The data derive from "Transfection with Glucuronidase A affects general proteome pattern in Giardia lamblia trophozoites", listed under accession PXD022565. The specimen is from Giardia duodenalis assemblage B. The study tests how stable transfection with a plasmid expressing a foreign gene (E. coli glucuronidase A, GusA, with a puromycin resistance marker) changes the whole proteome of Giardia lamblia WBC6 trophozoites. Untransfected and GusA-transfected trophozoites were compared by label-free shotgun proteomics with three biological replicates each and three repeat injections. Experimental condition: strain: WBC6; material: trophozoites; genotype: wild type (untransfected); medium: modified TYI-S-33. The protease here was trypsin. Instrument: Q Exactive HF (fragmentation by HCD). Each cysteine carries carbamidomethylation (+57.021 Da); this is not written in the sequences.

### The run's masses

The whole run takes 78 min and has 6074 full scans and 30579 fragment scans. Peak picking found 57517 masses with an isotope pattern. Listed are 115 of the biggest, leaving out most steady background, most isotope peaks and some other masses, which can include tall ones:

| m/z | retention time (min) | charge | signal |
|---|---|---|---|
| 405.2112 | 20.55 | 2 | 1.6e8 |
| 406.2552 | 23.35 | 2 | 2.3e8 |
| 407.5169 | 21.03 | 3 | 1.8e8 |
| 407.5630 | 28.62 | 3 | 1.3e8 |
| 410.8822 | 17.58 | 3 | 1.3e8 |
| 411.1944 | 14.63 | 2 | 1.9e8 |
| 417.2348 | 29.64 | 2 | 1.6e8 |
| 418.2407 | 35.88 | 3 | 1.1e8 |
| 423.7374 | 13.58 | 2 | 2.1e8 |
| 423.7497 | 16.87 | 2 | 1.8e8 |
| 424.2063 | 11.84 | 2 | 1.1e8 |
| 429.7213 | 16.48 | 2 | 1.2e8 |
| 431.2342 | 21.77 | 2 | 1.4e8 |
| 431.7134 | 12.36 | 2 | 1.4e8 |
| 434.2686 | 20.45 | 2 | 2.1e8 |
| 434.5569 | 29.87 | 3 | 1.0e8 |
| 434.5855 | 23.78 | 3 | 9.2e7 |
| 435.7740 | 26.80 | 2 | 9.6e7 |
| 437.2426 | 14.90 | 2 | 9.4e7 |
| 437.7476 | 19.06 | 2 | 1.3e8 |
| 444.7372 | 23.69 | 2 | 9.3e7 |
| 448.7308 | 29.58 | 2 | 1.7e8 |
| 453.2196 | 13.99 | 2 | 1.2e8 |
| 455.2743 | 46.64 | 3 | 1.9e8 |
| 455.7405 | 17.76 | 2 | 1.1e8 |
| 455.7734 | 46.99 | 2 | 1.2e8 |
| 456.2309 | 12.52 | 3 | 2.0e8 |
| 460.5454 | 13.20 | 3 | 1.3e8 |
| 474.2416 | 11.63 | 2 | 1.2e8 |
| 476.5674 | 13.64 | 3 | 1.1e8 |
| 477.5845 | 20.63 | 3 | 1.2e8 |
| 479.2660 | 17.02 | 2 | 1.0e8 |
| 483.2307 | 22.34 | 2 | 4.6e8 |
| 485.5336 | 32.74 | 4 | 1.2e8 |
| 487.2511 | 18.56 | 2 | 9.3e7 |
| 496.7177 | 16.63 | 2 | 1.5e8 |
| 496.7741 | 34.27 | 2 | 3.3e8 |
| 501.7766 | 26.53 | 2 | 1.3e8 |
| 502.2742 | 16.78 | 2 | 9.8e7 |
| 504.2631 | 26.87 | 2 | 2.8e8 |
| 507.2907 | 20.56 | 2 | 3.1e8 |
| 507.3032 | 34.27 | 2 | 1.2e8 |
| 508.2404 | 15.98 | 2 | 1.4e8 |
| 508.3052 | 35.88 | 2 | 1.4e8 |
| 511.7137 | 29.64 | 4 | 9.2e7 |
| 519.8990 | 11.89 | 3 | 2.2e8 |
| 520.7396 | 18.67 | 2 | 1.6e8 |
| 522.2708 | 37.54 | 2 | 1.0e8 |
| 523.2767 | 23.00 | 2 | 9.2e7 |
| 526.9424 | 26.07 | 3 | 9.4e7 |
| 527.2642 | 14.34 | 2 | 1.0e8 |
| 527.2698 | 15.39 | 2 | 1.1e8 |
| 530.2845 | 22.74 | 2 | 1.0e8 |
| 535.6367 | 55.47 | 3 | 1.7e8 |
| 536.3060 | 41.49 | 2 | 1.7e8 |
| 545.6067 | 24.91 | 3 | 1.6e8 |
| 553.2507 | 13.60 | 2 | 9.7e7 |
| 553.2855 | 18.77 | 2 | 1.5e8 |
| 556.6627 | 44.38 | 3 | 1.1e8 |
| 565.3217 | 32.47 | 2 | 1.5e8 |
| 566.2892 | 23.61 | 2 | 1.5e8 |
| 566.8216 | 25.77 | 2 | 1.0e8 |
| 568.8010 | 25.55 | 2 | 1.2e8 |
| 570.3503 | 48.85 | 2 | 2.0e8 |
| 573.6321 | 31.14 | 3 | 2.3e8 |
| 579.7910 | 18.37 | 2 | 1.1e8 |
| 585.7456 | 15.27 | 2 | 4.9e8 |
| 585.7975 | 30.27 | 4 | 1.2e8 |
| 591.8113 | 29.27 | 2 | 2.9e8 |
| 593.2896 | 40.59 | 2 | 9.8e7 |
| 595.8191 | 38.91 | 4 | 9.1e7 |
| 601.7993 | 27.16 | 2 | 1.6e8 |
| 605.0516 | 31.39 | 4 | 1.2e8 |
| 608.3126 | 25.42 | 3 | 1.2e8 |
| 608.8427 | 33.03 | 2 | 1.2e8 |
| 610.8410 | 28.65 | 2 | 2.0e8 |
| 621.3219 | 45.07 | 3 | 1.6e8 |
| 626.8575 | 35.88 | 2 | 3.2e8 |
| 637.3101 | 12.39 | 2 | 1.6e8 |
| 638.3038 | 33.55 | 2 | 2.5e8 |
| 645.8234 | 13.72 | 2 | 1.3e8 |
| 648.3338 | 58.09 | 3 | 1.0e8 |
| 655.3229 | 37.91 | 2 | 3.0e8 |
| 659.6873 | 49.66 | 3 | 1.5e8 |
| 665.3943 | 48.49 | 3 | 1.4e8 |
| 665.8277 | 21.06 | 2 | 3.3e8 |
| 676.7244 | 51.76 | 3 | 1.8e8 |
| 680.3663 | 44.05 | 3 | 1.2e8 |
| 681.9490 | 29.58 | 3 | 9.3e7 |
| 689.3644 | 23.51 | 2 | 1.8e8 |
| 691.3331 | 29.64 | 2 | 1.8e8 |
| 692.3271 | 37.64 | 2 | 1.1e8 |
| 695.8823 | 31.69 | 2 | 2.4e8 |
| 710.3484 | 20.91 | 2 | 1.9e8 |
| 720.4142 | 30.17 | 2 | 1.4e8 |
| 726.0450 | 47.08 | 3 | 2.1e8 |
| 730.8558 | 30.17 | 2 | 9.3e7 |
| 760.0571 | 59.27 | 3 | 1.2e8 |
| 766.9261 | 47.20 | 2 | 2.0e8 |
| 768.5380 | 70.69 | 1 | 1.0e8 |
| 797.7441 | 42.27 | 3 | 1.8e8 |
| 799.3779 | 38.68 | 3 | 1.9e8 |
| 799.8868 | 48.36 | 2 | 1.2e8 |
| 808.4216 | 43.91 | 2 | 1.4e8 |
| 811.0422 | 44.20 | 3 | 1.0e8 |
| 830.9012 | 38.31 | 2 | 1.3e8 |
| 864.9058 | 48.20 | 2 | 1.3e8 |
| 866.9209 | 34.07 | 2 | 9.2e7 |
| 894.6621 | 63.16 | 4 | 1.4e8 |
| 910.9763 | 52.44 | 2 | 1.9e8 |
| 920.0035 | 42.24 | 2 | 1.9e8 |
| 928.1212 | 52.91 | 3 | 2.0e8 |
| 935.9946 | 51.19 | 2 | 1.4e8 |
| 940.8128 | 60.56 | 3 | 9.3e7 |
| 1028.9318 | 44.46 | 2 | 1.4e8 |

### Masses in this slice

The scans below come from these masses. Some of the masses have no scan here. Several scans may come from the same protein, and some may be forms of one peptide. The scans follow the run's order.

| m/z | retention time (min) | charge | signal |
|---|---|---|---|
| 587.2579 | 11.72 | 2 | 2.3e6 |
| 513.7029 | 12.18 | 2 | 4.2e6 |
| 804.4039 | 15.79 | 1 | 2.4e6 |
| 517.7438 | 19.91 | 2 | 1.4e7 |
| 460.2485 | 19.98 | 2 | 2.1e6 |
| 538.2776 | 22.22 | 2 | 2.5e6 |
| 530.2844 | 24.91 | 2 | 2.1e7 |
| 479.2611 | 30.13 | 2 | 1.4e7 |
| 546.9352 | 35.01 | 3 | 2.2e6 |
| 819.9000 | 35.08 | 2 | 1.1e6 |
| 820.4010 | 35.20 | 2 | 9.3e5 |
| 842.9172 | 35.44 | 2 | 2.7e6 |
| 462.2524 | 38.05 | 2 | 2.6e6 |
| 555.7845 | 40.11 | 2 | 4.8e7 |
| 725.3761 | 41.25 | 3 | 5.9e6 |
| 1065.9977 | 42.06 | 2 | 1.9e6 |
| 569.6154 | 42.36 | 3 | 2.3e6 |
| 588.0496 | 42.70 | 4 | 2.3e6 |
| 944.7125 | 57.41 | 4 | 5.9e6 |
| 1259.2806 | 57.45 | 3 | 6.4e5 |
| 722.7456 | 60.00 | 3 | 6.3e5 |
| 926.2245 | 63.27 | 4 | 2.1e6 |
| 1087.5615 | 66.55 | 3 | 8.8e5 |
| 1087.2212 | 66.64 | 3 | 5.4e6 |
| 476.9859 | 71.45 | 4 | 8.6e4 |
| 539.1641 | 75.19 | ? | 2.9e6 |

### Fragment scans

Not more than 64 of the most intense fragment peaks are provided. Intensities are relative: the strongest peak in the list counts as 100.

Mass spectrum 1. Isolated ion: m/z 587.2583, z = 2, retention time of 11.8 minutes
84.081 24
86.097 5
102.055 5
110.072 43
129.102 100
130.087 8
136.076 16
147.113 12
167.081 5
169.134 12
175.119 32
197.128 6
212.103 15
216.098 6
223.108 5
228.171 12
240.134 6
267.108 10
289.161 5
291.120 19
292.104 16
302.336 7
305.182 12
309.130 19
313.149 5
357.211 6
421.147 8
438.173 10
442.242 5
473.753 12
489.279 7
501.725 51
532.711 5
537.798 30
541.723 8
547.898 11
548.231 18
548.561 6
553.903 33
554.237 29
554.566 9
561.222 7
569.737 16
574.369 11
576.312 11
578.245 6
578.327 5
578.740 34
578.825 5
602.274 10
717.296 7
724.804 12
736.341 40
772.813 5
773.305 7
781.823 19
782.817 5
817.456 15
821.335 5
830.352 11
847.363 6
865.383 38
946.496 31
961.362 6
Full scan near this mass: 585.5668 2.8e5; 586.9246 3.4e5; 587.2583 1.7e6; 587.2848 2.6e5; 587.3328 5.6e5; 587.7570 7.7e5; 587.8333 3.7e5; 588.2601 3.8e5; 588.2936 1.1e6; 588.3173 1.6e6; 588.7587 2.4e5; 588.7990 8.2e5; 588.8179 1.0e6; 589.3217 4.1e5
Possible identities:
1) GNHECSSINR 99%
From: Serine/threonine-protein phosphatase (QR46_2897, A0A132NSU6)
Labelled peaks:
imm L/I	86.097
imm E	102.055
imm H	110.072
y(1)	175.119
y(2)	289.161
b(3)-H2O	291.120
b(3)-NH3	292.104
b(3)	309.130
b(4)-NH3	421.147
b(4)	438.173
y(4)	489.279
y(8)++	501.725
y(5)	576.312
prec-NH3++	578.740
y(6)	736.341
y(7)	865.383

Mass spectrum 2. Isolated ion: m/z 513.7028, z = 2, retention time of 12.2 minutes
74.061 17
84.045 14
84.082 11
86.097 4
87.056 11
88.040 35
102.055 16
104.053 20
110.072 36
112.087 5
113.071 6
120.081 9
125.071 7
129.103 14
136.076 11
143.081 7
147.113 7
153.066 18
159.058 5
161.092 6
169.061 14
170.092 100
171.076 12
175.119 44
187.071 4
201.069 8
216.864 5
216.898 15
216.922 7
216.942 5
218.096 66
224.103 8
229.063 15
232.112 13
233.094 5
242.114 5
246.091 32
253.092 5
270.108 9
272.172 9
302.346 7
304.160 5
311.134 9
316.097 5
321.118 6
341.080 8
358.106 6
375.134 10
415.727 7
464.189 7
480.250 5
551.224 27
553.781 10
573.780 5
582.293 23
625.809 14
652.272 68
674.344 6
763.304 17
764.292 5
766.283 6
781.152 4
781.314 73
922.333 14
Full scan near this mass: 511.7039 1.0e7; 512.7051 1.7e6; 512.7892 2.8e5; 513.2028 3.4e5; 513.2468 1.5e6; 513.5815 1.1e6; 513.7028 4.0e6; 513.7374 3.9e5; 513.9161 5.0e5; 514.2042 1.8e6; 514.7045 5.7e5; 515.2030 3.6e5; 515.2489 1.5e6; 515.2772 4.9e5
Possible identities:
1) NMETSCER 99%
Labelled peaks:
imm T	74.061
imm E-H2O	84.045
a(1)	87.056
imm E	102.055
imm M	104.053
imm R-NH3	112.087
y(1)	175.119
a(2)	218.096
b(2)-NH3	229.063
b(2)	246.091
y(2)	304.160
b(3)-NH3	358.106
b(3)	375.134
y(3)	464.189
y(4)	551.224
y(5)	652.272
y(6)-H2O	763.304
y(6)-NH3	764.292
y(6)	781.314

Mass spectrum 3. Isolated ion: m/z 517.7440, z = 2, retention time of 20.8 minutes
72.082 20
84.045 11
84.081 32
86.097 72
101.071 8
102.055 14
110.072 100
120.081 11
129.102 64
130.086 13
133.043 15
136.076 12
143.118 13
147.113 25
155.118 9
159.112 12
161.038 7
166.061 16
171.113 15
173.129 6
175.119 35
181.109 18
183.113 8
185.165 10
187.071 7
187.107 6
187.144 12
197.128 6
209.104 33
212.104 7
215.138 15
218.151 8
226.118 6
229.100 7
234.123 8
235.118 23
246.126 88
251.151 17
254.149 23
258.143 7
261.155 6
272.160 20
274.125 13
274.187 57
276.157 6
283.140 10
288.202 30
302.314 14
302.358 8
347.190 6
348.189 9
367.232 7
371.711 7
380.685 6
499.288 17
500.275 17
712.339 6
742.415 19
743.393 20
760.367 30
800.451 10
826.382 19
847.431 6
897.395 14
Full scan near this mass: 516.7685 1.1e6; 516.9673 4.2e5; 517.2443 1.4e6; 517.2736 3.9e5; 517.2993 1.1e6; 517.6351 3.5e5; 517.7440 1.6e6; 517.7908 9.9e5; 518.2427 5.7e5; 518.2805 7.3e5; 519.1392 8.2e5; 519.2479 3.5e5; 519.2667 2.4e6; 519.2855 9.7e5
Possible identities:
1) HANGEFFGR 90%
Labelled peaks:
imm E-H2O	84.045
imm E	102.055
imm H	110.072
imm F	120.081
y(1)	175.119
a(2)	181.109
b(2)	209.104
y(6)	712.339
y(7)	826.382

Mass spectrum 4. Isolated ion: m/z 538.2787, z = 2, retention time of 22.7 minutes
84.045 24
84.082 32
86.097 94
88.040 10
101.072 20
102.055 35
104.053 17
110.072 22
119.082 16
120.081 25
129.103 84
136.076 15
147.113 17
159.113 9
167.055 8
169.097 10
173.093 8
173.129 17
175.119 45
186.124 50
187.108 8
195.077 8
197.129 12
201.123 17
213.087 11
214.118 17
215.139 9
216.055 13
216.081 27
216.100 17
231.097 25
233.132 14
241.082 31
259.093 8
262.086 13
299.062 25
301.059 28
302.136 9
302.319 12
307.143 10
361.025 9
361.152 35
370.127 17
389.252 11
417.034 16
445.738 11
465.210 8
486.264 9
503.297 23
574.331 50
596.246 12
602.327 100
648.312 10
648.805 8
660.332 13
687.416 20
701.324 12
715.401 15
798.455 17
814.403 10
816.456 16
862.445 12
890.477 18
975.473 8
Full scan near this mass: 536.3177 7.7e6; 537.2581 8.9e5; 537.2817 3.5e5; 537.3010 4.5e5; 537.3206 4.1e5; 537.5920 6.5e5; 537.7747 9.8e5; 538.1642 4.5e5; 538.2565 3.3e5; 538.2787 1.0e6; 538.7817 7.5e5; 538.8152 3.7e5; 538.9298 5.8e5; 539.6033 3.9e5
Possible identities:
1) EEELANTIR at M+1 90%
From: Chromosome segregation protein SMC/ coiled-coil protein (QR46_4675, A0A132NNJ6)
Labelled peaks:
imm E-H2O	84.045
imm L/I	86.097
a(1)	102.055
y(1)	175.119
a(2)	231.097
b(2)-H2O	241.082
b(2)	259.093
b(3)-H2O	370.127
y(3)	389.252
y(4)-NH3	486.264
y(4)	503.297
y(5)	574.331
y(6)	687.416
y(7)-H2O	798.455
y(7)	816.456

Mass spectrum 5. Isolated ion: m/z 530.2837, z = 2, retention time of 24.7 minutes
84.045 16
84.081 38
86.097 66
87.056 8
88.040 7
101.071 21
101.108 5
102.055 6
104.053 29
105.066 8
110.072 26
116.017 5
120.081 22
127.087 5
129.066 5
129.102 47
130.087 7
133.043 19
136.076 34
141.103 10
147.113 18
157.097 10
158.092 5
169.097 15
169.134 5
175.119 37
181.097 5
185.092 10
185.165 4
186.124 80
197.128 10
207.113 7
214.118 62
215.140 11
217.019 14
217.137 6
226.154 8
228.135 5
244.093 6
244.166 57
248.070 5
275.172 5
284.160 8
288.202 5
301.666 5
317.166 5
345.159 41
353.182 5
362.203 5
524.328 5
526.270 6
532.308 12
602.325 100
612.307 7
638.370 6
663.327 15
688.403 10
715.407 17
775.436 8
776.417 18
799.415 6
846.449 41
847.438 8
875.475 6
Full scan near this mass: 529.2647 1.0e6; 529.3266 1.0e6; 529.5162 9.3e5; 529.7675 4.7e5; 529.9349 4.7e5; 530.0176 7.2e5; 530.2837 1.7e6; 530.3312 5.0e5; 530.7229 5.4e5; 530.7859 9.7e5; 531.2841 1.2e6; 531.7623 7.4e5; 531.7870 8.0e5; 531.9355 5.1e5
Possible identities:
1) NVMIPATTGR 90%
Labelled peaks:
imm L/I	86.097
a(1)	87.056
imm M	104.053
internal PA-CO	141.103
y(1)-NH3	158.092
internal PA	169.097
y(1)	175.119
a(2)	186.124
b(2)	214.118
y(6)++	301.666
a(3)	317.166
b(3)	345.159
y(6)	602.325
y(7)	715.407
y(8)	846.449

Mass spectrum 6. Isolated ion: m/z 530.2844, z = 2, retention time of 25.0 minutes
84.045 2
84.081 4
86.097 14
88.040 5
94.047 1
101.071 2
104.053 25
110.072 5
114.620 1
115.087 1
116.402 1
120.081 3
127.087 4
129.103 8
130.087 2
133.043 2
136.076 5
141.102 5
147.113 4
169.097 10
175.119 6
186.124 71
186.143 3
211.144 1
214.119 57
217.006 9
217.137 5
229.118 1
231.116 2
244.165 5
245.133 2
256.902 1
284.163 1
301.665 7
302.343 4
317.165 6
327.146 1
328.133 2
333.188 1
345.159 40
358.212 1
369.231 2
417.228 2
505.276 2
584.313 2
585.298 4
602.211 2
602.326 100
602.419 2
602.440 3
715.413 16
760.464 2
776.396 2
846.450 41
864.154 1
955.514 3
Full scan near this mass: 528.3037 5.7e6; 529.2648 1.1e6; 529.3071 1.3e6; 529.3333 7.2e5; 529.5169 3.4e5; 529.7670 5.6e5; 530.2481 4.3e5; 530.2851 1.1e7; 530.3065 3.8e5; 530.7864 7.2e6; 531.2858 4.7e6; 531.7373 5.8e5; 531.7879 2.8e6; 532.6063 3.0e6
Same precursor as scan 5 and at about the same time. The peaks in common include that scan's b(2), b(3), y(1), y(6), y(6)++, y(7) and y(8).
Possible identities:
1) NVMIPATTGR 99%
Labelled peaks:
imm L/I	86.097
imm M	104.053
internal PA-CO	141.102
internal PA	169.097
y(1)	175.119
a(2)	186.124
internal IP	211.144
b(2)	214.119
internal MI-CO	217.137
internal VM	231.116
internal MI	245.133
y(6)++	301.665
a(3)	317.165
b(3)-H2O	327.146
b(3)-NH3	328.133
y(3)	333.188
b(3)	345.159
y(7)++	358.212
y(5)	505.276
y(6)-H2O	584.313
y(6)-NH3	585.298
y(6)	602.326
y(7)	715.413
y(8)	846.450

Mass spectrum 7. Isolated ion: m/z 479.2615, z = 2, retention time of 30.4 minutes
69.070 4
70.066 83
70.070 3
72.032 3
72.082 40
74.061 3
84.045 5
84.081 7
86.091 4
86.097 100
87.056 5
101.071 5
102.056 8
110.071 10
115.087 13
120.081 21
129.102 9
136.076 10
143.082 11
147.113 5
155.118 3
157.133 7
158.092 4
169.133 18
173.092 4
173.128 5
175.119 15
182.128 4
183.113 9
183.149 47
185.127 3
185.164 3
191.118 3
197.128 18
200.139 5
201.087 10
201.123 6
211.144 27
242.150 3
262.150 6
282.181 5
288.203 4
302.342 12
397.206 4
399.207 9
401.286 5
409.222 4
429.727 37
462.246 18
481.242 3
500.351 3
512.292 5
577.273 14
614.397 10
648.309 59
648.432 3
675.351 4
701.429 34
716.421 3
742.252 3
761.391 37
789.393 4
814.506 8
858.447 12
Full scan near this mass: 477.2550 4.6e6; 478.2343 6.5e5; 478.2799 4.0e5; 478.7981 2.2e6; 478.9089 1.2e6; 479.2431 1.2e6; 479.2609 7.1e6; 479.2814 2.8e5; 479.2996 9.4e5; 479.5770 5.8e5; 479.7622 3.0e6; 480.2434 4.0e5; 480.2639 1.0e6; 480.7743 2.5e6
Possible identities:
1) VPLADTWR 99%
Labelled peaks:
imm P	70.066
imm V	72.082
imm T	74.061
imm L/I	86.097
internal LA-CO	157.133
y(1)-NH3	158.092
a(2)	169.133
y(1)	175.119
internal PL-CO	183.149
internal LA	185.127
b(2)	197.128
internal PL	211.144
internal PLA	282.181
internal PLAD	397.206
y(7)++	429.727
y(3)	462.246
y(4)	577.273
y(5)	648.309
y(6)	761.391
y(7)	858.447

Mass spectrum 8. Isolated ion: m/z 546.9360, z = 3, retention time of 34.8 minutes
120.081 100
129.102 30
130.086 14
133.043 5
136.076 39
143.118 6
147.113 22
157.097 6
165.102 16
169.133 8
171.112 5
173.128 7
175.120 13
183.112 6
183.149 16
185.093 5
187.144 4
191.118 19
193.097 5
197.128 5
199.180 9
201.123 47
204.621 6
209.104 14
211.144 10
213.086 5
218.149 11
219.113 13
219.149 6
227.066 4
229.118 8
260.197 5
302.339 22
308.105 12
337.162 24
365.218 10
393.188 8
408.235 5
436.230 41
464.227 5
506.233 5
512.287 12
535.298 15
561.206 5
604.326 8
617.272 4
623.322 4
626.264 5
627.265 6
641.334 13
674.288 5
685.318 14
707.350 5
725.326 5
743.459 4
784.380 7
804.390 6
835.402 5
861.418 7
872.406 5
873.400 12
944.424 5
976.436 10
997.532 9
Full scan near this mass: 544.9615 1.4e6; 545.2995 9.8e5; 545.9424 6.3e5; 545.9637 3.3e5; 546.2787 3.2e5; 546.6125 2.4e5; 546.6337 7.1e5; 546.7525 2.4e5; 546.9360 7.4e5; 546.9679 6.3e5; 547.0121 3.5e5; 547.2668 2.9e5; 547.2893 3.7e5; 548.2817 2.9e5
Possible identities:
1) AHQVVQDGYEFFAK 99%
From: Serine/threonine-protein phosphatase (QR46_2897, A0A132NSU6)
Labelled peaks:
imm F	120.081
y(1)-H2O	129.102
y(1)-NH3	130.086
imm Y	136.076
y(1)	147.113
y(3)++	183.112
internal FA-CO	191.118
y(2)-NH3	201.123
b(2)	209.104
y(2)	218.149
internal FA	219.113
b(3)	337.162
y(3)	365.218
a(4)	408.235
b(4)	436.230
y(4)	512.287
b(5)	535.298
y(5)-H2O	623.322
y(5)	641.334
y(13)++	784.380
y(6)	804.390
b(8)	835.402
y(7)	861.418
y(8)	976.436

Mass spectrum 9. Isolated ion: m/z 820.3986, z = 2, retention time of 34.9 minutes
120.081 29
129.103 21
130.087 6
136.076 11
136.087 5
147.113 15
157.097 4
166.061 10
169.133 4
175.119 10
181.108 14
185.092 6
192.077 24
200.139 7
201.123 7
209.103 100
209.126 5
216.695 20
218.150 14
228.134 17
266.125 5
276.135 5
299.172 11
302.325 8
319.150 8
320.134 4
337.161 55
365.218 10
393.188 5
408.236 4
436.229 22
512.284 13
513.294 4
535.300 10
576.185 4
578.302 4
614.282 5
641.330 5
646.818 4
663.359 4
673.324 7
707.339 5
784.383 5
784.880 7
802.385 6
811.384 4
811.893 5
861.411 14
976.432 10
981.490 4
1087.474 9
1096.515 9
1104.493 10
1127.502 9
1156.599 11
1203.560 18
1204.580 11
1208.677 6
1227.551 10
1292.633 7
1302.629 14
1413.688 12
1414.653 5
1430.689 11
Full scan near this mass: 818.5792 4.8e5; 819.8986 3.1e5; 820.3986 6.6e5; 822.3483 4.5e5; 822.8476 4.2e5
Possible identities:
1) AHQVVQDGYEFFAK at M+1 99%
From: Serine/threonine-protein phosphatase (QR46_2897, A0A132NSU6)
Labelled peaks:
imm F	120.081
y(1)-H2O	129.103
y(1)-NH3	130.087
imm Y	136.076
y(1)	147.113
a(2)	181.108
y(2)-H2O	200.139
y(2)-NH3	201.123
b(2)	209.103
y(2)	218.150
internal QV	228.134
internal HQ	266.125
b(3)-H2O	319.150
b(3)-NH3	320.134
b(3)	337.161
y(3)	365.218
a(4)	408.236
b(4)	436.229
y(4)	512.284
b(5)	535.300
y(5)	641.330
b(6)	663.359
y(12)-NH3++	707.339
y(13)++	784.383
y(13)++ isotope	784.880
prec-NH3++	811.384
prec-NH3++ isotope	811.893
y(7)	861.411
y(8)	976.432
y(9)-NH3	1087.474
y(9)	1104.493
b(10)	1127.502
y(10)	1203.560
y(11)	1302.629
y(12)-NH3	1413.688
y(12)	1430.689

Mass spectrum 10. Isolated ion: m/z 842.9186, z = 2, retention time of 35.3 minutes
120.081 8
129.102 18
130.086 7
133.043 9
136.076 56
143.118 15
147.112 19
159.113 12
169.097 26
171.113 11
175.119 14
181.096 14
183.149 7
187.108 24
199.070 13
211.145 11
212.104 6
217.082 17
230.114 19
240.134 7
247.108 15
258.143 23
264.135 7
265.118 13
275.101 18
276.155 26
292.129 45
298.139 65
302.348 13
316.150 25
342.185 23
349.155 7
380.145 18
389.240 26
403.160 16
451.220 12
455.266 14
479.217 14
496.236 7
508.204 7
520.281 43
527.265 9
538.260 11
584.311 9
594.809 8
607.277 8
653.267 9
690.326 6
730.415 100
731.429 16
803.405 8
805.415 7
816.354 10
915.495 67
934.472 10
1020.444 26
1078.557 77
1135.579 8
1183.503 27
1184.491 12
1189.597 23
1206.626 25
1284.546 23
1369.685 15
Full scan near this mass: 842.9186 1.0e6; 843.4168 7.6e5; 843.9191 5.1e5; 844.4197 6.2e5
Possible identities:
1) VSEYQYGQPIMIEK 99%
From: Protein disulfide reductase/ TlpA-like family protein/ FixW (QR46_2927, A0A132NTV2)
Labelled peaks:
y(1)-H2O	129.102
y(1)-NH3	130.086
imm Y	136.076
y(1)	147.112
a(2)	159.113
b(2)-H2O	169.097
internal PI-CO	183.149
b(2)	187.108
internal SE-H2O	199.070
internal PI	211.145
internal SE	217.082
y(2)-H2O	258.143
internal YQ-CO	264.135
y(2)	276.155
internal YQ	292.129
b(3)-H2O	298.139
b(3)	316.150
internal PIM	342.185
internal SEY	380.145
y(3)	389.240
a(4)	451.220
internal PIMI	455.266
b(4)	479.217
internal SEYQ	508.204
y(4)	520.281
internal PIMIE	584.311
y(10)-H2O++	594.809
b(5)	607.277
y(6)	730.415
y(8)	915.495
y(9)	1078.557
y(10)-NH3	1189.597
y(10)	1206.626
y(11)	1369.685

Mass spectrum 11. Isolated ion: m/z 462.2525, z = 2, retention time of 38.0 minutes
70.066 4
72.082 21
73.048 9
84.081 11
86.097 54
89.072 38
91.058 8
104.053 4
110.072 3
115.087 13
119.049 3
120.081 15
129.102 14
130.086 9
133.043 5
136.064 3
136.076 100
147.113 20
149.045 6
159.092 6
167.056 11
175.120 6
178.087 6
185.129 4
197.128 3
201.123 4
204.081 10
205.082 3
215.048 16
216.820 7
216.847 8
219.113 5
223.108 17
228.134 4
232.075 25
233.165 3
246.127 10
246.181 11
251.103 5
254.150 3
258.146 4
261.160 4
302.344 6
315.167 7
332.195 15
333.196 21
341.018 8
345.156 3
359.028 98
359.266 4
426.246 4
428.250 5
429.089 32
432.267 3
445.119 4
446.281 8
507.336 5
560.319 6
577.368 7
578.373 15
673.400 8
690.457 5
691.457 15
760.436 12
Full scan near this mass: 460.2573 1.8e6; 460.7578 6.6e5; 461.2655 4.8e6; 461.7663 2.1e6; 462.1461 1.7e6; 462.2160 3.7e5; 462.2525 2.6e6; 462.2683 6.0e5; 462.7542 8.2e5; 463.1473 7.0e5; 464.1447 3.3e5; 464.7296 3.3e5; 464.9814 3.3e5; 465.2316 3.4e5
Possible identities:
1) YSINLWK 99%
From: Serine/threonine-protein phosphatase (QR46_2897, A0A132NSU6)
Labelled peaks:
imm K-NH3	84.081
imm L/I	86.097
y(1)-H2O	129.102
y(1)-NH3	130.086
imm Y	136.076
y(1)	147.113
imm W	159.092
a(2)	223.108
b(2)	251.103
internal SIN	315.167
y(2)	333.196
internal SINL	428.250
y(3)	446.281
y(4)	560.319
y(5)	673.400
y(6)	760.436

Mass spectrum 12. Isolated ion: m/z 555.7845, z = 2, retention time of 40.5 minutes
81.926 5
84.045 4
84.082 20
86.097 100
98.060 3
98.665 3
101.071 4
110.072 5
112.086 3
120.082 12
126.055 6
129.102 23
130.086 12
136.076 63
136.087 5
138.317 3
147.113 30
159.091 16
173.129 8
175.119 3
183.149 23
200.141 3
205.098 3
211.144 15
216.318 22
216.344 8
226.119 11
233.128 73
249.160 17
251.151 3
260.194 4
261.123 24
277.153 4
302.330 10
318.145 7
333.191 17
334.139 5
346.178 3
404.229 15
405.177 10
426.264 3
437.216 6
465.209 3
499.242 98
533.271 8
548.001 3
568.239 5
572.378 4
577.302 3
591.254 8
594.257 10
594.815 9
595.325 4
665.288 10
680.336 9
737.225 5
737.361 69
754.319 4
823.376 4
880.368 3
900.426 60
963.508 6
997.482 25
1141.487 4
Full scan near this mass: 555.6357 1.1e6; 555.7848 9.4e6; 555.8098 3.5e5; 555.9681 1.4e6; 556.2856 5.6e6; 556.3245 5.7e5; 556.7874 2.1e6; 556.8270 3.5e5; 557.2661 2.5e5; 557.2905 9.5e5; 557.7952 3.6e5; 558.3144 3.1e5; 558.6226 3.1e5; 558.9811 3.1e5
Possible identities:
1) IPYGFEAWK 99%
Labelled peaks:
imm E-H2O	84.045
imm K-NH3	84.082
imm L/I	86.097
imm F	120.082
y(1)-H2O	129.102
y(1)-NH3	130.086
imm Y	136.076
y(1)	147.113
imm W	159.091
a(2)	183.149
internal GF	205.098
b(2)	211.144
internal PY-CO	233.128
internal PY	261.123
internal PYG	318.145
y(2)	333.191
internal GFE	334.139
y(3)	404.229
internal GFEA	405.177
internal PYGF	465.209
y(8)++	499.242
y(4)	533.271
internal PYGFE	594.257
internal PYGFEA	665.288
y(5)	680.336
y(6)	737.361
y(7)	900.426
y(8)	997.482

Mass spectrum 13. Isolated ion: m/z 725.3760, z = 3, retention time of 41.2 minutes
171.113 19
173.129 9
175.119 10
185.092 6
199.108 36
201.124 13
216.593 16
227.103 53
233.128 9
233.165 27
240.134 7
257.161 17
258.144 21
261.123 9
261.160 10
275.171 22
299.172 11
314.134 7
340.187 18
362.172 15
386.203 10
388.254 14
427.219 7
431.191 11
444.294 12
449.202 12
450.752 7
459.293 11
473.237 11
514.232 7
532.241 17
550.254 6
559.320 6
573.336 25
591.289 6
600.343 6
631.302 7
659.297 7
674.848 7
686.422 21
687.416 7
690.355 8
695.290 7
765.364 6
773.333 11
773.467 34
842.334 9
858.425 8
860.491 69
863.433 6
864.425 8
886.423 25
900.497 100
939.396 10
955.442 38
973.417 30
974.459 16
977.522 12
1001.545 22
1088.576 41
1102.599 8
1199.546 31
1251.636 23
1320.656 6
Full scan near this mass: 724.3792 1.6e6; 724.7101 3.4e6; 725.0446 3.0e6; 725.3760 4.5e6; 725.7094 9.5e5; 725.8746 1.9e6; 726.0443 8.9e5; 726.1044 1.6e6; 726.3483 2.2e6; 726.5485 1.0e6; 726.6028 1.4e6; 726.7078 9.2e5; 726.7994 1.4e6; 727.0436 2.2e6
Possible identities:
1) IFCTHGGLSPELSSLNAIQK at M+2 99%
From: Serine/threonine-protein phosphatase (QR46_2897, A0A132NSU6)
Labelled peaks:
a(2)	233.165
y(2)-H2O	257.161
y(2)-NH3	258.144
b(2)	261.160
y(2)	275.171
internal LNA	299.172
internal SPE	314.134
internal PEL	340.187
internal SLNA	386.203
y(3)	388.254
internal LSPE	427.219
y(4)	459.293
y(5)	573.336
y(11)++	600.343
a(5)	631.302
b(5)	659.297
y(6)	686.422
b(7)	773.333
a(8)	858.425
y(8)	860.491
b(8)	886.423
b(9)-H2O	955.442
y(10)	1102.599
b(11)	1199.546

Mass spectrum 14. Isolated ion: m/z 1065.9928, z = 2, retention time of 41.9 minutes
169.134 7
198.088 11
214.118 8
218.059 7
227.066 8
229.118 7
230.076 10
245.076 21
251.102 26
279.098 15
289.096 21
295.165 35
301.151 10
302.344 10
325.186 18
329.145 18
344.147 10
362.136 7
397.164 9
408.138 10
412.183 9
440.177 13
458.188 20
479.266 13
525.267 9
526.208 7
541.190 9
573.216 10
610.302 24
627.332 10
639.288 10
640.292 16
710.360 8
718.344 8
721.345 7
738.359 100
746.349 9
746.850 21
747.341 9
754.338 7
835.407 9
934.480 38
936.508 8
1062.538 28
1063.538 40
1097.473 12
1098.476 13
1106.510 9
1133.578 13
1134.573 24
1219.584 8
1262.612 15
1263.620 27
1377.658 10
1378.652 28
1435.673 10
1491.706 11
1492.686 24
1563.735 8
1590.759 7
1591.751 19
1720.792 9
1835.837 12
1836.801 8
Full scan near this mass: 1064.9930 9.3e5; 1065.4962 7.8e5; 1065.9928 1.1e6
Possible identities:
1) VLEHMQPVQAEDGGVEDYL at M+2 80%
2) VLEHMQPVQ(deam)AEDGGVEDYL at M+1 10%
The extra dalton could be deamidation or an isotope peak.
Labelled peaks under the best match:
internal GGV	214.118
internal DGG	230.076
y(2)	295.165
internal QPV	325.186
internal QAE	329.145
internal VED	344.147
internal HMQ	397.164
internal EDY	408.138
b(4)	479.266
internal PVQAE	525.267
internal EHMQ	526.208
b(5)	610.302
internal PVQAED	640.292
b(6)	738.359
b(14)++	746.349
b(14)++ isotope	746.850
b(7)	835.407
b(8)	934.480
b(9)	1062.538
b(9) isotope	1063.538
b(10)	1133.578
b(10) isotope	1134.573
b(11)	1262.612
b(11) isotope	1263.620
b(12)	1377.658
b(12) isotope	1378.652
b(15)	1590.759
b(15) isotope	1591.751

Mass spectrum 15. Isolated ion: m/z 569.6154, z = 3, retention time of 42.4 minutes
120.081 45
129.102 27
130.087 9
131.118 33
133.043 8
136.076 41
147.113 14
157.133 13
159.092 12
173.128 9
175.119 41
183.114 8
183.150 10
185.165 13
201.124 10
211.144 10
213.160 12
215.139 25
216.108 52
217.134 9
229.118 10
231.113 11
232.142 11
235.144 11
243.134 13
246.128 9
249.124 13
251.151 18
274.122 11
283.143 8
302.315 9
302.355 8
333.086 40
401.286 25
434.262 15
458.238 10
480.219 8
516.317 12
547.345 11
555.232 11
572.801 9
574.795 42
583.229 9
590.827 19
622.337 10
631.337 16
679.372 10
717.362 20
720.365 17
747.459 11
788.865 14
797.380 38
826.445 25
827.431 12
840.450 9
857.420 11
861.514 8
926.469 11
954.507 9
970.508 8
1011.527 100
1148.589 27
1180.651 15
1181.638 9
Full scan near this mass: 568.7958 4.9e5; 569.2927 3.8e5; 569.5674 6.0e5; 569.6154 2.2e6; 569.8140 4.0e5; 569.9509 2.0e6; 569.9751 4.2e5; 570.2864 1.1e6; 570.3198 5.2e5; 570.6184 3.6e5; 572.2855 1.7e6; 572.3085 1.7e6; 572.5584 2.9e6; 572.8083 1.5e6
Possible identities:
1) ICGDIHGQFYDLLR 99%
From: Serine/threonine-protein phosphatase (QR46_2897, A0A132NSU6)
Labelled peaks:
imm F	120.081
imm C(cam)	133.043
imm Y	136.076
y(1)	175.119
internal DI-CO	201.124
internal DI	229.118
a(2)	246.128
internal IH	251.151
b(2)	274.122
internal CGD	333.086
y(3)	401.286
y(4)	516.317
y(9)++	574.795
y(10)-H2O++	622.337
y(10)++	631.337
y(5)	679.372
y(12)++	717.362
y(13)-NH3++	788.865
y(13)++	797.380
y(6)	826.445
y(7)	954.507
y(8)	1011.527
y(9)	1148.589
Apparently also in the isolation window: LENGIPILHYVPEGR, charge 3, m/z 569.65; its peaks: y(2) 232.142, b(2) 243.134, y(4) 458.238, y(6) 720.365, y(8) 970.508, y(10) 1180.651

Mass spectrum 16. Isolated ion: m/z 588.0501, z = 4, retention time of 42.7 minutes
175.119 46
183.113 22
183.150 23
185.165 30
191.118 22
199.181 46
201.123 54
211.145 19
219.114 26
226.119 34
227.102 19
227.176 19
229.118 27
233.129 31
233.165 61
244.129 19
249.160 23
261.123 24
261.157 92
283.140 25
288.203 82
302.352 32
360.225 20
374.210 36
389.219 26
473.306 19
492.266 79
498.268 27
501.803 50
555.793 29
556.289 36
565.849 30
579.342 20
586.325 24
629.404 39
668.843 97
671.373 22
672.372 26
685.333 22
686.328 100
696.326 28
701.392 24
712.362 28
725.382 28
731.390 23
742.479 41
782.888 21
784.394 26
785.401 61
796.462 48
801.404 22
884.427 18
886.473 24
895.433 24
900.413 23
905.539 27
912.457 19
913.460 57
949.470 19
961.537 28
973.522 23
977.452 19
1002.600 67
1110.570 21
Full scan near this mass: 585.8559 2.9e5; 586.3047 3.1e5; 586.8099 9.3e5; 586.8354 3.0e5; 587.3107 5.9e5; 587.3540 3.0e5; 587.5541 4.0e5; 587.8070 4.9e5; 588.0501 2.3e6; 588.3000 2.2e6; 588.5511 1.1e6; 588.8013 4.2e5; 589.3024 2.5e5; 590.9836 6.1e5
Possible identities:
1) GMKPGSQVDLPEHEIEELVNK 99%
From: Serine/threonine-protein phosphatase (QR46_2897, A0A132NSU6)
Labelled peaks:
y(2)-NH3	244.129
y(2)	261.157
y(3)	360.225
y(4)	473.306
b(11)++	555.793
y(11)++	668.843
b(7)	686.328
y(12)++	725.382
y(6)	731.390
y(13)++	782.888
b(8)	785.401
b(9)	900.413
y(8)	973.522
b(11)	1110.570

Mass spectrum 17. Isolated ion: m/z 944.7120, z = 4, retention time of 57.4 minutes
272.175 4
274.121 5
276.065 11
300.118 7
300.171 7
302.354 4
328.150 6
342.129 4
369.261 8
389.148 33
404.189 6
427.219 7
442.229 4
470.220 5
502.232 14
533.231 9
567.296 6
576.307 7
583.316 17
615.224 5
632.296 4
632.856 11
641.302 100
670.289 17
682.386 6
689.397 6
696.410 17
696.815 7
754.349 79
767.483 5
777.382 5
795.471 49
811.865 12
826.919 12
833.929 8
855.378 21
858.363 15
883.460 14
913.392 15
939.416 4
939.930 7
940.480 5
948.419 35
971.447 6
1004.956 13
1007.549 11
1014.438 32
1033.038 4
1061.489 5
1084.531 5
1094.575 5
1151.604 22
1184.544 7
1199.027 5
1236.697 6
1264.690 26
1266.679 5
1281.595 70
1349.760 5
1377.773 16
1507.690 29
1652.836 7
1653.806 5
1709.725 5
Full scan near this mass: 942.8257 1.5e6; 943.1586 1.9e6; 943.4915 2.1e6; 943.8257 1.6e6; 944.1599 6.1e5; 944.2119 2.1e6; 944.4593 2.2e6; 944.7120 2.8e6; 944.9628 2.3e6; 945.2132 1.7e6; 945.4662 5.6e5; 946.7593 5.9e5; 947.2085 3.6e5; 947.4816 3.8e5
Possible identities:
1) IVRPTEVPDSGLLCDLLWSDPEPGITGWHENDR at M+2 99%
From: Serine/threonine-protein phosphatase (QR46_2897, A0A132NSU6)
Labelled peaks:
internal LW-CO	272.175
internal LC	274.121
internal CD	276.065
internal PDS	300.118
internal LW	300.171
internal PTE	328.150
internal DPE	342.129
b(3)	369.261
internal LCD	389.148
y(3)	404.189
internal PTEV	427.219
internal PDSGL	470.220
internal LLCD	502.232
y(4)	533.231
b(11)-H2O++	567.296
b(11)++	576.307
y(11)-H2O++	632.296
y(11)++	641.302
y(5)	670.289
b(13)++	689.397
b(6)	696.410
y(12)-H2O++	696.815
y(13)++	754.349
b(7)	795.471
y(14)++	811.865
b(15)++	826.919
y(15)++	855.378
b(16)++	883.460
y(7)	913.392
y(16)-H2O++	939.416
y(16)++	948.419
y(17)++	1004.956
b(9)	1007.549
y(8)	1014.438
b(18)++	1033.038
b(10)	1094.575
b(11)	1151.604
y(10)	1184.544
y(20)++	1199.027
a(12)	1236.697
b(12)	1264.690
y(11)	1281.595
b(13)	1377.773
y(13)	1507.690
b(15)	1652.836

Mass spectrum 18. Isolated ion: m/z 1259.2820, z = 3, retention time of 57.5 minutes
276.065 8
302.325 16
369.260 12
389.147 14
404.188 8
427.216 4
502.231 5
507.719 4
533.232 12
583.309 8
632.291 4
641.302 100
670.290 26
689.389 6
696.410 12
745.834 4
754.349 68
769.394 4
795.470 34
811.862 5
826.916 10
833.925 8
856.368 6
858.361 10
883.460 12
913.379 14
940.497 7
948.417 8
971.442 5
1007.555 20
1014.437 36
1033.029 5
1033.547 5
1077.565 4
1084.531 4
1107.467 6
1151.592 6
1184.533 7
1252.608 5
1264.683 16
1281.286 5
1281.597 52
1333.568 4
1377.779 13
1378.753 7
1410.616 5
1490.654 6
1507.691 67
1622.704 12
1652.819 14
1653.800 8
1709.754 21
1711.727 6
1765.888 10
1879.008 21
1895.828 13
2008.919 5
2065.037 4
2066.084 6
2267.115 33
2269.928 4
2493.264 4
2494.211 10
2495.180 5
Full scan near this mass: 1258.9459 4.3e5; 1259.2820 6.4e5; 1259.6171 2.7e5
Possible identities:
1) IVRPTEVPDSGLLCDLLWSDPEPGITGWHENDR at M+2 99%
From: Serine/threonine-protein phosphatase (QR46_2897, A0A132NSU6)
Labelled peaks:
internal CD	276.065
b(3)	369.260
internal LCD	389.147
y(3)	404.188
internal PTEV	427.216
internal LLCD	502.231
y(8)++	507.719
y(4)	533.232
internal PDSGLL	583.309
y(11)-H2O++	632.291
y(11)++	641.302
y(5)	670.290
b(13)++	689.389
b(6)	696.410
y(13)-NH3++	745.834
y(13)++	754.349
b(14)++	769.394
b(7)	795.470
y(14)++	811.862
b(15)++	826.916
y(6)	856.368
b(16)++	883.460
y(7)	913.379
y(16)++	948.417
b(9)	1007.555
y(8)	1014.437
b(18)++	1033.029
b(10)-NH3	1077.565
b(11)	1151.592
y(10)	1184.533
prec-H2O+++	1252.608
b(12)	1264.683
y(11)	1281.597
b(13)	1377.779
y(12)	1410.616
y(13)-NH3	1490.654
y(13)	1507.691
y(14)	1622.704
b(15)	1652.819
y(15)	1709.754
b(16)	1765.888
b(17)	1879.008
y(16)	1895.828
y(17)	2008.919
b(20)	2267.115
b(22)	2493.264

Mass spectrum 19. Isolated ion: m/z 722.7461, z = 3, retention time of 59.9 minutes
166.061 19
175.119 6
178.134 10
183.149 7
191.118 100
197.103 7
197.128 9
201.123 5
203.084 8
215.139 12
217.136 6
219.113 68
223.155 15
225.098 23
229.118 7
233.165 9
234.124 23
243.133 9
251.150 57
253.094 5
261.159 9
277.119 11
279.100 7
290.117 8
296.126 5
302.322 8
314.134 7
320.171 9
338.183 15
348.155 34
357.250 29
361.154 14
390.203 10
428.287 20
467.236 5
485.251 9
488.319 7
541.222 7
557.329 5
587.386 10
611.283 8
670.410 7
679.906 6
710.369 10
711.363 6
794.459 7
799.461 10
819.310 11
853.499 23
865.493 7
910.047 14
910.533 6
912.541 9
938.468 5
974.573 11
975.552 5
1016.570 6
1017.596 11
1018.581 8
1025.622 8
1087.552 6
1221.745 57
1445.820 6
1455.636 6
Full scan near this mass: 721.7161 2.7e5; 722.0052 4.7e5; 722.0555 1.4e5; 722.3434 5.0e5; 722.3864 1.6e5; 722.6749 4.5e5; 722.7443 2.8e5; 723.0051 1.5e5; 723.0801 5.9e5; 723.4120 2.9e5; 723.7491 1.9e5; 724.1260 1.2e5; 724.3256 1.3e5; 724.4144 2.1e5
Possible identities:
1) AFEIFISHPVLLELEAPIK 99%
From: Serine/threonine-protein phosphatase (QR46_2897, A0A132NSU6)
Labelled peaks:
a(2)	191.118
internal SH-CO	197.103
internal PV	197.128
internal IS	201.123
internal EI-CO	215.139
b(2)	219.113
internal SH	225.098
internal IF-CO	233.165
internal EI	243.133
internal IF	261.159
internal FE	277.119
internal ISH-H2O	320.171
internal ISH	338.183
b(3)	348.155
y(3)	357.250
internal FEI	390.203
y(4)	428.287
internal FISH	485.251
y(5)	557.329
y(6)	670.410
y(12)++	679.906
y(7)	799.461
y(15)++	853.499
y(16)++	910.047
y(8)	912.541
y(9)	1025.622
y(11)	1221.745

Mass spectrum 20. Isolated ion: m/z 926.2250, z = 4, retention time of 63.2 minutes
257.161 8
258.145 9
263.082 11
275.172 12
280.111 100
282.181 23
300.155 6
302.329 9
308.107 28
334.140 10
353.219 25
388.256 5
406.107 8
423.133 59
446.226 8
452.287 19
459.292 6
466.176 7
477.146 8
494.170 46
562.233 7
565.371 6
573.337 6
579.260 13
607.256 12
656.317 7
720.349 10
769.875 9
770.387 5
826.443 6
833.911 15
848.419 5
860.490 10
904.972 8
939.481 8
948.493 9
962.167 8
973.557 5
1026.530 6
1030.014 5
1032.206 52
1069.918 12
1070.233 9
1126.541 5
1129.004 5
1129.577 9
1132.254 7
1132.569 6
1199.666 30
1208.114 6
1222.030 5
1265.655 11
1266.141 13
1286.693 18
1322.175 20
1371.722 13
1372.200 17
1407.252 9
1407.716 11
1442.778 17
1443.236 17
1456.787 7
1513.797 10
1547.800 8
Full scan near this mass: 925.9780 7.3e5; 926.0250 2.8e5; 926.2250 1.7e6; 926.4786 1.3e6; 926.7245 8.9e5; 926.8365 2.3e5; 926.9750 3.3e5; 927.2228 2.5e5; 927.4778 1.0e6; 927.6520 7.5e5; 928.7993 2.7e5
Possible identities:
1) CFDALPIAAVIDDKIFCTHGGLSPELSSLNAIQK at M+1 99%
From: Serine/threonine-protein phosphatase (QR46_2897, A0A132NSU6)
Labelled peaks:
y(2)-H2O	257.161
y(2)-NH3	258.145
y(2)	275.172
a(2)	280.111
internal ALP	282.181
internal DAL	300.155
b(2)	308.107
internal FDA	334.140
internal PIAA	353.219
y(3)	388.256
b(3)	423.133
internal PIAAV	452.287
y(4)	459.292
a(4)	466.176
b(4)	494.170
internal PIAAVI	565.371
y(5)	573.337
a(5)	579.260
b(5)	607.256
y(8)	860.490
y(27)+++	962.167
y(9)	973.557
y(19)++	1030.014
y(29)+++	1032.206
y(30)+++	1069.918
y(11)	1199.666
b(22)++	1208.114
y(23)++	1265.655
y(12)	1286.693
y(24)++	1322.175
y(25)++	1371.722
y(26)++	1407.252
y(14)	1456.787
y(15)	1513.797
y(29)++	1547.800

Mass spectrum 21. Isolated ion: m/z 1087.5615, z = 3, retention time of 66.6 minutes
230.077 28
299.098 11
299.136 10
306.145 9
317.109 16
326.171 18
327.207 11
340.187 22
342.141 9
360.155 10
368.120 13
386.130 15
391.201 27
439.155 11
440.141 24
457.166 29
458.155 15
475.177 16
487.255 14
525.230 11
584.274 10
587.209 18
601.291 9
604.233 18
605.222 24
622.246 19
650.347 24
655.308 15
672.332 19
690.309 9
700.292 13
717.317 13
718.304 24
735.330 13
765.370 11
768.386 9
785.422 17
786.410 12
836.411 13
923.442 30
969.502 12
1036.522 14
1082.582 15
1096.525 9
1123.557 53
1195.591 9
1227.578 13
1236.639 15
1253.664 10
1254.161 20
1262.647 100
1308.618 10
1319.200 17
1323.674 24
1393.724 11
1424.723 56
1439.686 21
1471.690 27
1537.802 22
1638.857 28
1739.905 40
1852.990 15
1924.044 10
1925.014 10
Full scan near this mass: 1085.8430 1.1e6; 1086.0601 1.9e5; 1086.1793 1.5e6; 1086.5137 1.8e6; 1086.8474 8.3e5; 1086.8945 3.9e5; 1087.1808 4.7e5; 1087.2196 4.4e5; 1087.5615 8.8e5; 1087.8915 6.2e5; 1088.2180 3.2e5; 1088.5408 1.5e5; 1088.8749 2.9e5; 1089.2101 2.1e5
Possible identities:
1) DNSSAFLPLEFNALTTITSISLSADNSSSKK at M+2 90%
Labelled peaks:
b(2)	230.077
b(3)-H2O	299.098
internal SAF	306.145
b(3)	317.109
internal PLE	340.187
b(4)-H2O	386.130
b(5)-H2O	457.166
b(5)-NH3	458.155
b(5)	475.177
internal PLEF	487.255
b(6)-H2O	604.233
b(6)-NH3	605.222
b(6)	622.246
y(6)	650.347
internal PLEFNA	672.332
b(7)-H2O	717.317
b(7)-NH3	718.304
b(7)	735.330
y(7)	765.370
y(8)	836.411
y(9)	923.442
y(10)	1036.522
y(11)	1123.557
y(12)	1236.639
y(24)-H2O++	1253.664
y(24)-H2O++ isotope	1254.161
y(24)++	1262.647
y(25)++	1319.200
y(13)	1323.674
y(14)	1424.723
y(15)	1537.802
y(16)	1638.857
y(17)	1739.905
y(18)	1852.990

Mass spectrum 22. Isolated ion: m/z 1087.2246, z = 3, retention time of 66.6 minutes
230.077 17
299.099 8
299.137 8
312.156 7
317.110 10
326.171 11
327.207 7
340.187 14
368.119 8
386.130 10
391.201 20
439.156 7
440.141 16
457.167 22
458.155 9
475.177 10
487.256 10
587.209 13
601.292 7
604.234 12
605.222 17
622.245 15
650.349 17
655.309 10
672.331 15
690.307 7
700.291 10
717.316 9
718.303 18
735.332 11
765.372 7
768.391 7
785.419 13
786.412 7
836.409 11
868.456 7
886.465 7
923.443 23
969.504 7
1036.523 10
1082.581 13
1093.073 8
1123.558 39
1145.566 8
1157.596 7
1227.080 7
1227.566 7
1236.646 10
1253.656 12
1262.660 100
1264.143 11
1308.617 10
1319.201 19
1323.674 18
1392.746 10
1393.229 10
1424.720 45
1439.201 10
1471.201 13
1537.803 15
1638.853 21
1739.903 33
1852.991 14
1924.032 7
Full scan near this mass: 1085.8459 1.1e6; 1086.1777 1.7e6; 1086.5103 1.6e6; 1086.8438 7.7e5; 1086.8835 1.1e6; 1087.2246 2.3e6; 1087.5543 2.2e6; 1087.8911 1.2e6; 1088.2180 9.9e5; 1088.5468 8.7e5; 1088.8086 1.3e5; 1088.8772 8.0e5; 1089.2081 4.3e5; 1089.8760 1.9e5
Possible identities:
1) DNSSAFLPLEFNALTTITSISLSADNSSSKK at M+1 99%
Labelled peaks:
b(2)	230.077
b(3)-H2O	299.099
b(3)	317.110
internal PLE	340.187
b(4)-H2O	386.130
b(5)-H2O	457.167
b(5)-NH3	458.155
b(5)	475.177
internal PLEF	487.256
b(6)-H2O	604.234
b(6)-NH3	605.222
b(6)	622.245
y(6)	650.349
internal PLEFNA	672.331
b(7)-H2O	717.316
b(7)-NH3	718.303
b(7)	735.332
y(7)	765.372
y(8)	836.409
y(9)	923.443
y(10)	1036.523
y(21)++	1093.073
y(11)	1123.558
y(22)++	1157.596
y(12)	1236.646
y(24)-H2O++	1253.656
y(24)++	1262.660
y(25)++	1319.201
y(13)	1323.674
y(26)++	1392.746
y(14)	1424.720
y(15)	1537.803
y(16)	1638.853
y(17)	1739.903
y(18)	1852.991
y(19)	1924.032

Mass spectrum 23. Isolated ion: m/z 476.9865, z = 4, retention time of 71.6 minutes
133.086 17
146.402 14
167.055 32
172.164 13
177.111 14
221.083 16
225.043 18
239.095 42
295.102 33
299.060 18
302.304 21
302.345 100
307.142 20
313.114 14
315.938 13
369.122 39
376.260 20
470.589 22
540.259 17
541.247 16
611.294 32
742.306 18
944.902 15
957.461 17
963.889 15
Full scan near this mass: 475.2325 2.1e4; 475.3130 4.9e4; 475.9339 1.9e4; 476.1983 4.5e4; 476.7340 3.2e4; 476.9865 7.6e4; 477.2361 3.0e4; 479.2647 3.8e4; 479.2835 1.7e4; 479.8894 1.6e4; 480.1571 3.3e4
Possible identities: no confident match

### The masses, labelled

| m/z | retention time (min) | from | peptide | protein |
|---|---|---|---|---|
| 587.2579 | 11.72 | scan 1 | GNHECSSINR | Serine/threonine-protein phosphatase (A0A132NSU6) |
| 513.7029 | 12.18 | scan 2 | NMETSCER | - |
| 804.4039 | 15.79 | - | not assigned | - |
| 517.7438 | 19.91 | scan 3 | HANGEFFGR | - |
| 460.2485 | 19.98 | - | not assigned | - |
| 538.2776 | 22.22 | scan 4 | EEELANTIR at M+1 | Chromosome segregation protein SMC/ coiled-coil protein (A0A132NNJ6) |
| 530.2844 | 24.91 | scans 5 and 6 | NVMIPATTGR | - |
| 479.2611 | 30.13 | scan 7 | VPLADTWR | - |
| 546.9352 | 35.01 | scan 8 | AHQVVQDGYEFFAK | Serine/threonine-protein phosphatase (A0A132NSU6) |
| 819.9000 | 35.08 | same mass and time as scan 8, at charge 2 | AHQVVQDGYEFFAK | Serine/threonine-protein phosphatase (A0A132NSU6) |
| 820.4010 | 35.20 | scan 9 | AHQVVQDGYEFFAK at M+1 | Serine/threonine-protein phosphatase (A0A132NSU6) |
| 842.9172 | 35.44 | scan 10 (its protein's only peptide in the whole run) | VSEYQYGQPIMIEK | Protein disulfide reductase/ TlpA-like family protein/ FixW (A0A132NTV2) (rests on one peptide) |
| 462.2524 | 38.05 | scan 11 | YSINLWK | Serine/threonine-protein phosphatase (A0A132NSU6) |
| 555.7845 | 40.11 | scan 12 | IPYGFEAWK | - |
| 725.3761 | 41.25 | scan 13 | IFCTHGGLSPELSSLNAIQK at M+2 | Serine/threonine-protein phosphatase (A0A132NSU6) |
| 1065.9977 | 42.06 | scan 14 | VLEHMQPVQAEDGGVEDYL at M+2 (uncertain) | - |
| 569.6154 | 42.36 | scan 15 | ICGDIHGQFYDLLR | Serine/threonine-protein phosphatase (A0A132NSU6) |
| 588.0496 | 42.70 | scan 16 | GMKPGSQVDLPEHEIEELVNK | Serine/threonine-protein phosphatase (A0A132NSU6) |
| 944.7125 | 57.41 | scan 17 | IVRPTEVPDSGLLCDLLWSDPEPGITGWHENDR at M+2 | Serine/threonine-protein phosphatase (A0A132NSU6) |
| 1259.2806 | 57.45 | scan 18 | IVRPTEVPDSGLLCDLLWSDPEPGITGWHENDR at M+2 | Serine/threonine-protein phosphatase (A0A132NSU6) |
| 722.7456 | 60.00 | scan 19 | AFEIFISHPVLLELEAPIK | Serine/threonine-protein phosphatase (A0A132NSU6) |
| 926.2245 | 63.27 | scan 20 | CFDALPIAAVIDDKIFCTHGGLSPELSSLNAIQK at M+1 | Serine/threonine-protein phosphatase (A0A132NSU6) |
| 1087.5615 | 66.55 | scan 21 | DNSSAFLPLEFNALTTITSISLSADNSSSKK at M+2 | - |
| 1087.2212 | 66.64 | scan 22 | DNSSAFLPLEFNALTTITSISLSADNSSSKK at M+1 | - |
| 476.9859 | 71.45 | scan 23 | not assigned | - |
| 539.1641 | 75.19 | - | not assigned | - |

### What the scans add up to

- Scans 1, 8, 9, 11, 13, 15, 16, 17, 18, 19 and 20: 9 peptides of Serine/threonine-protein phosphatase (QR46_2897, A0A132NSU6). These scans cover residues 21-74, 123-132, 144-150, 155-221 and 247-260 of its 329 residues.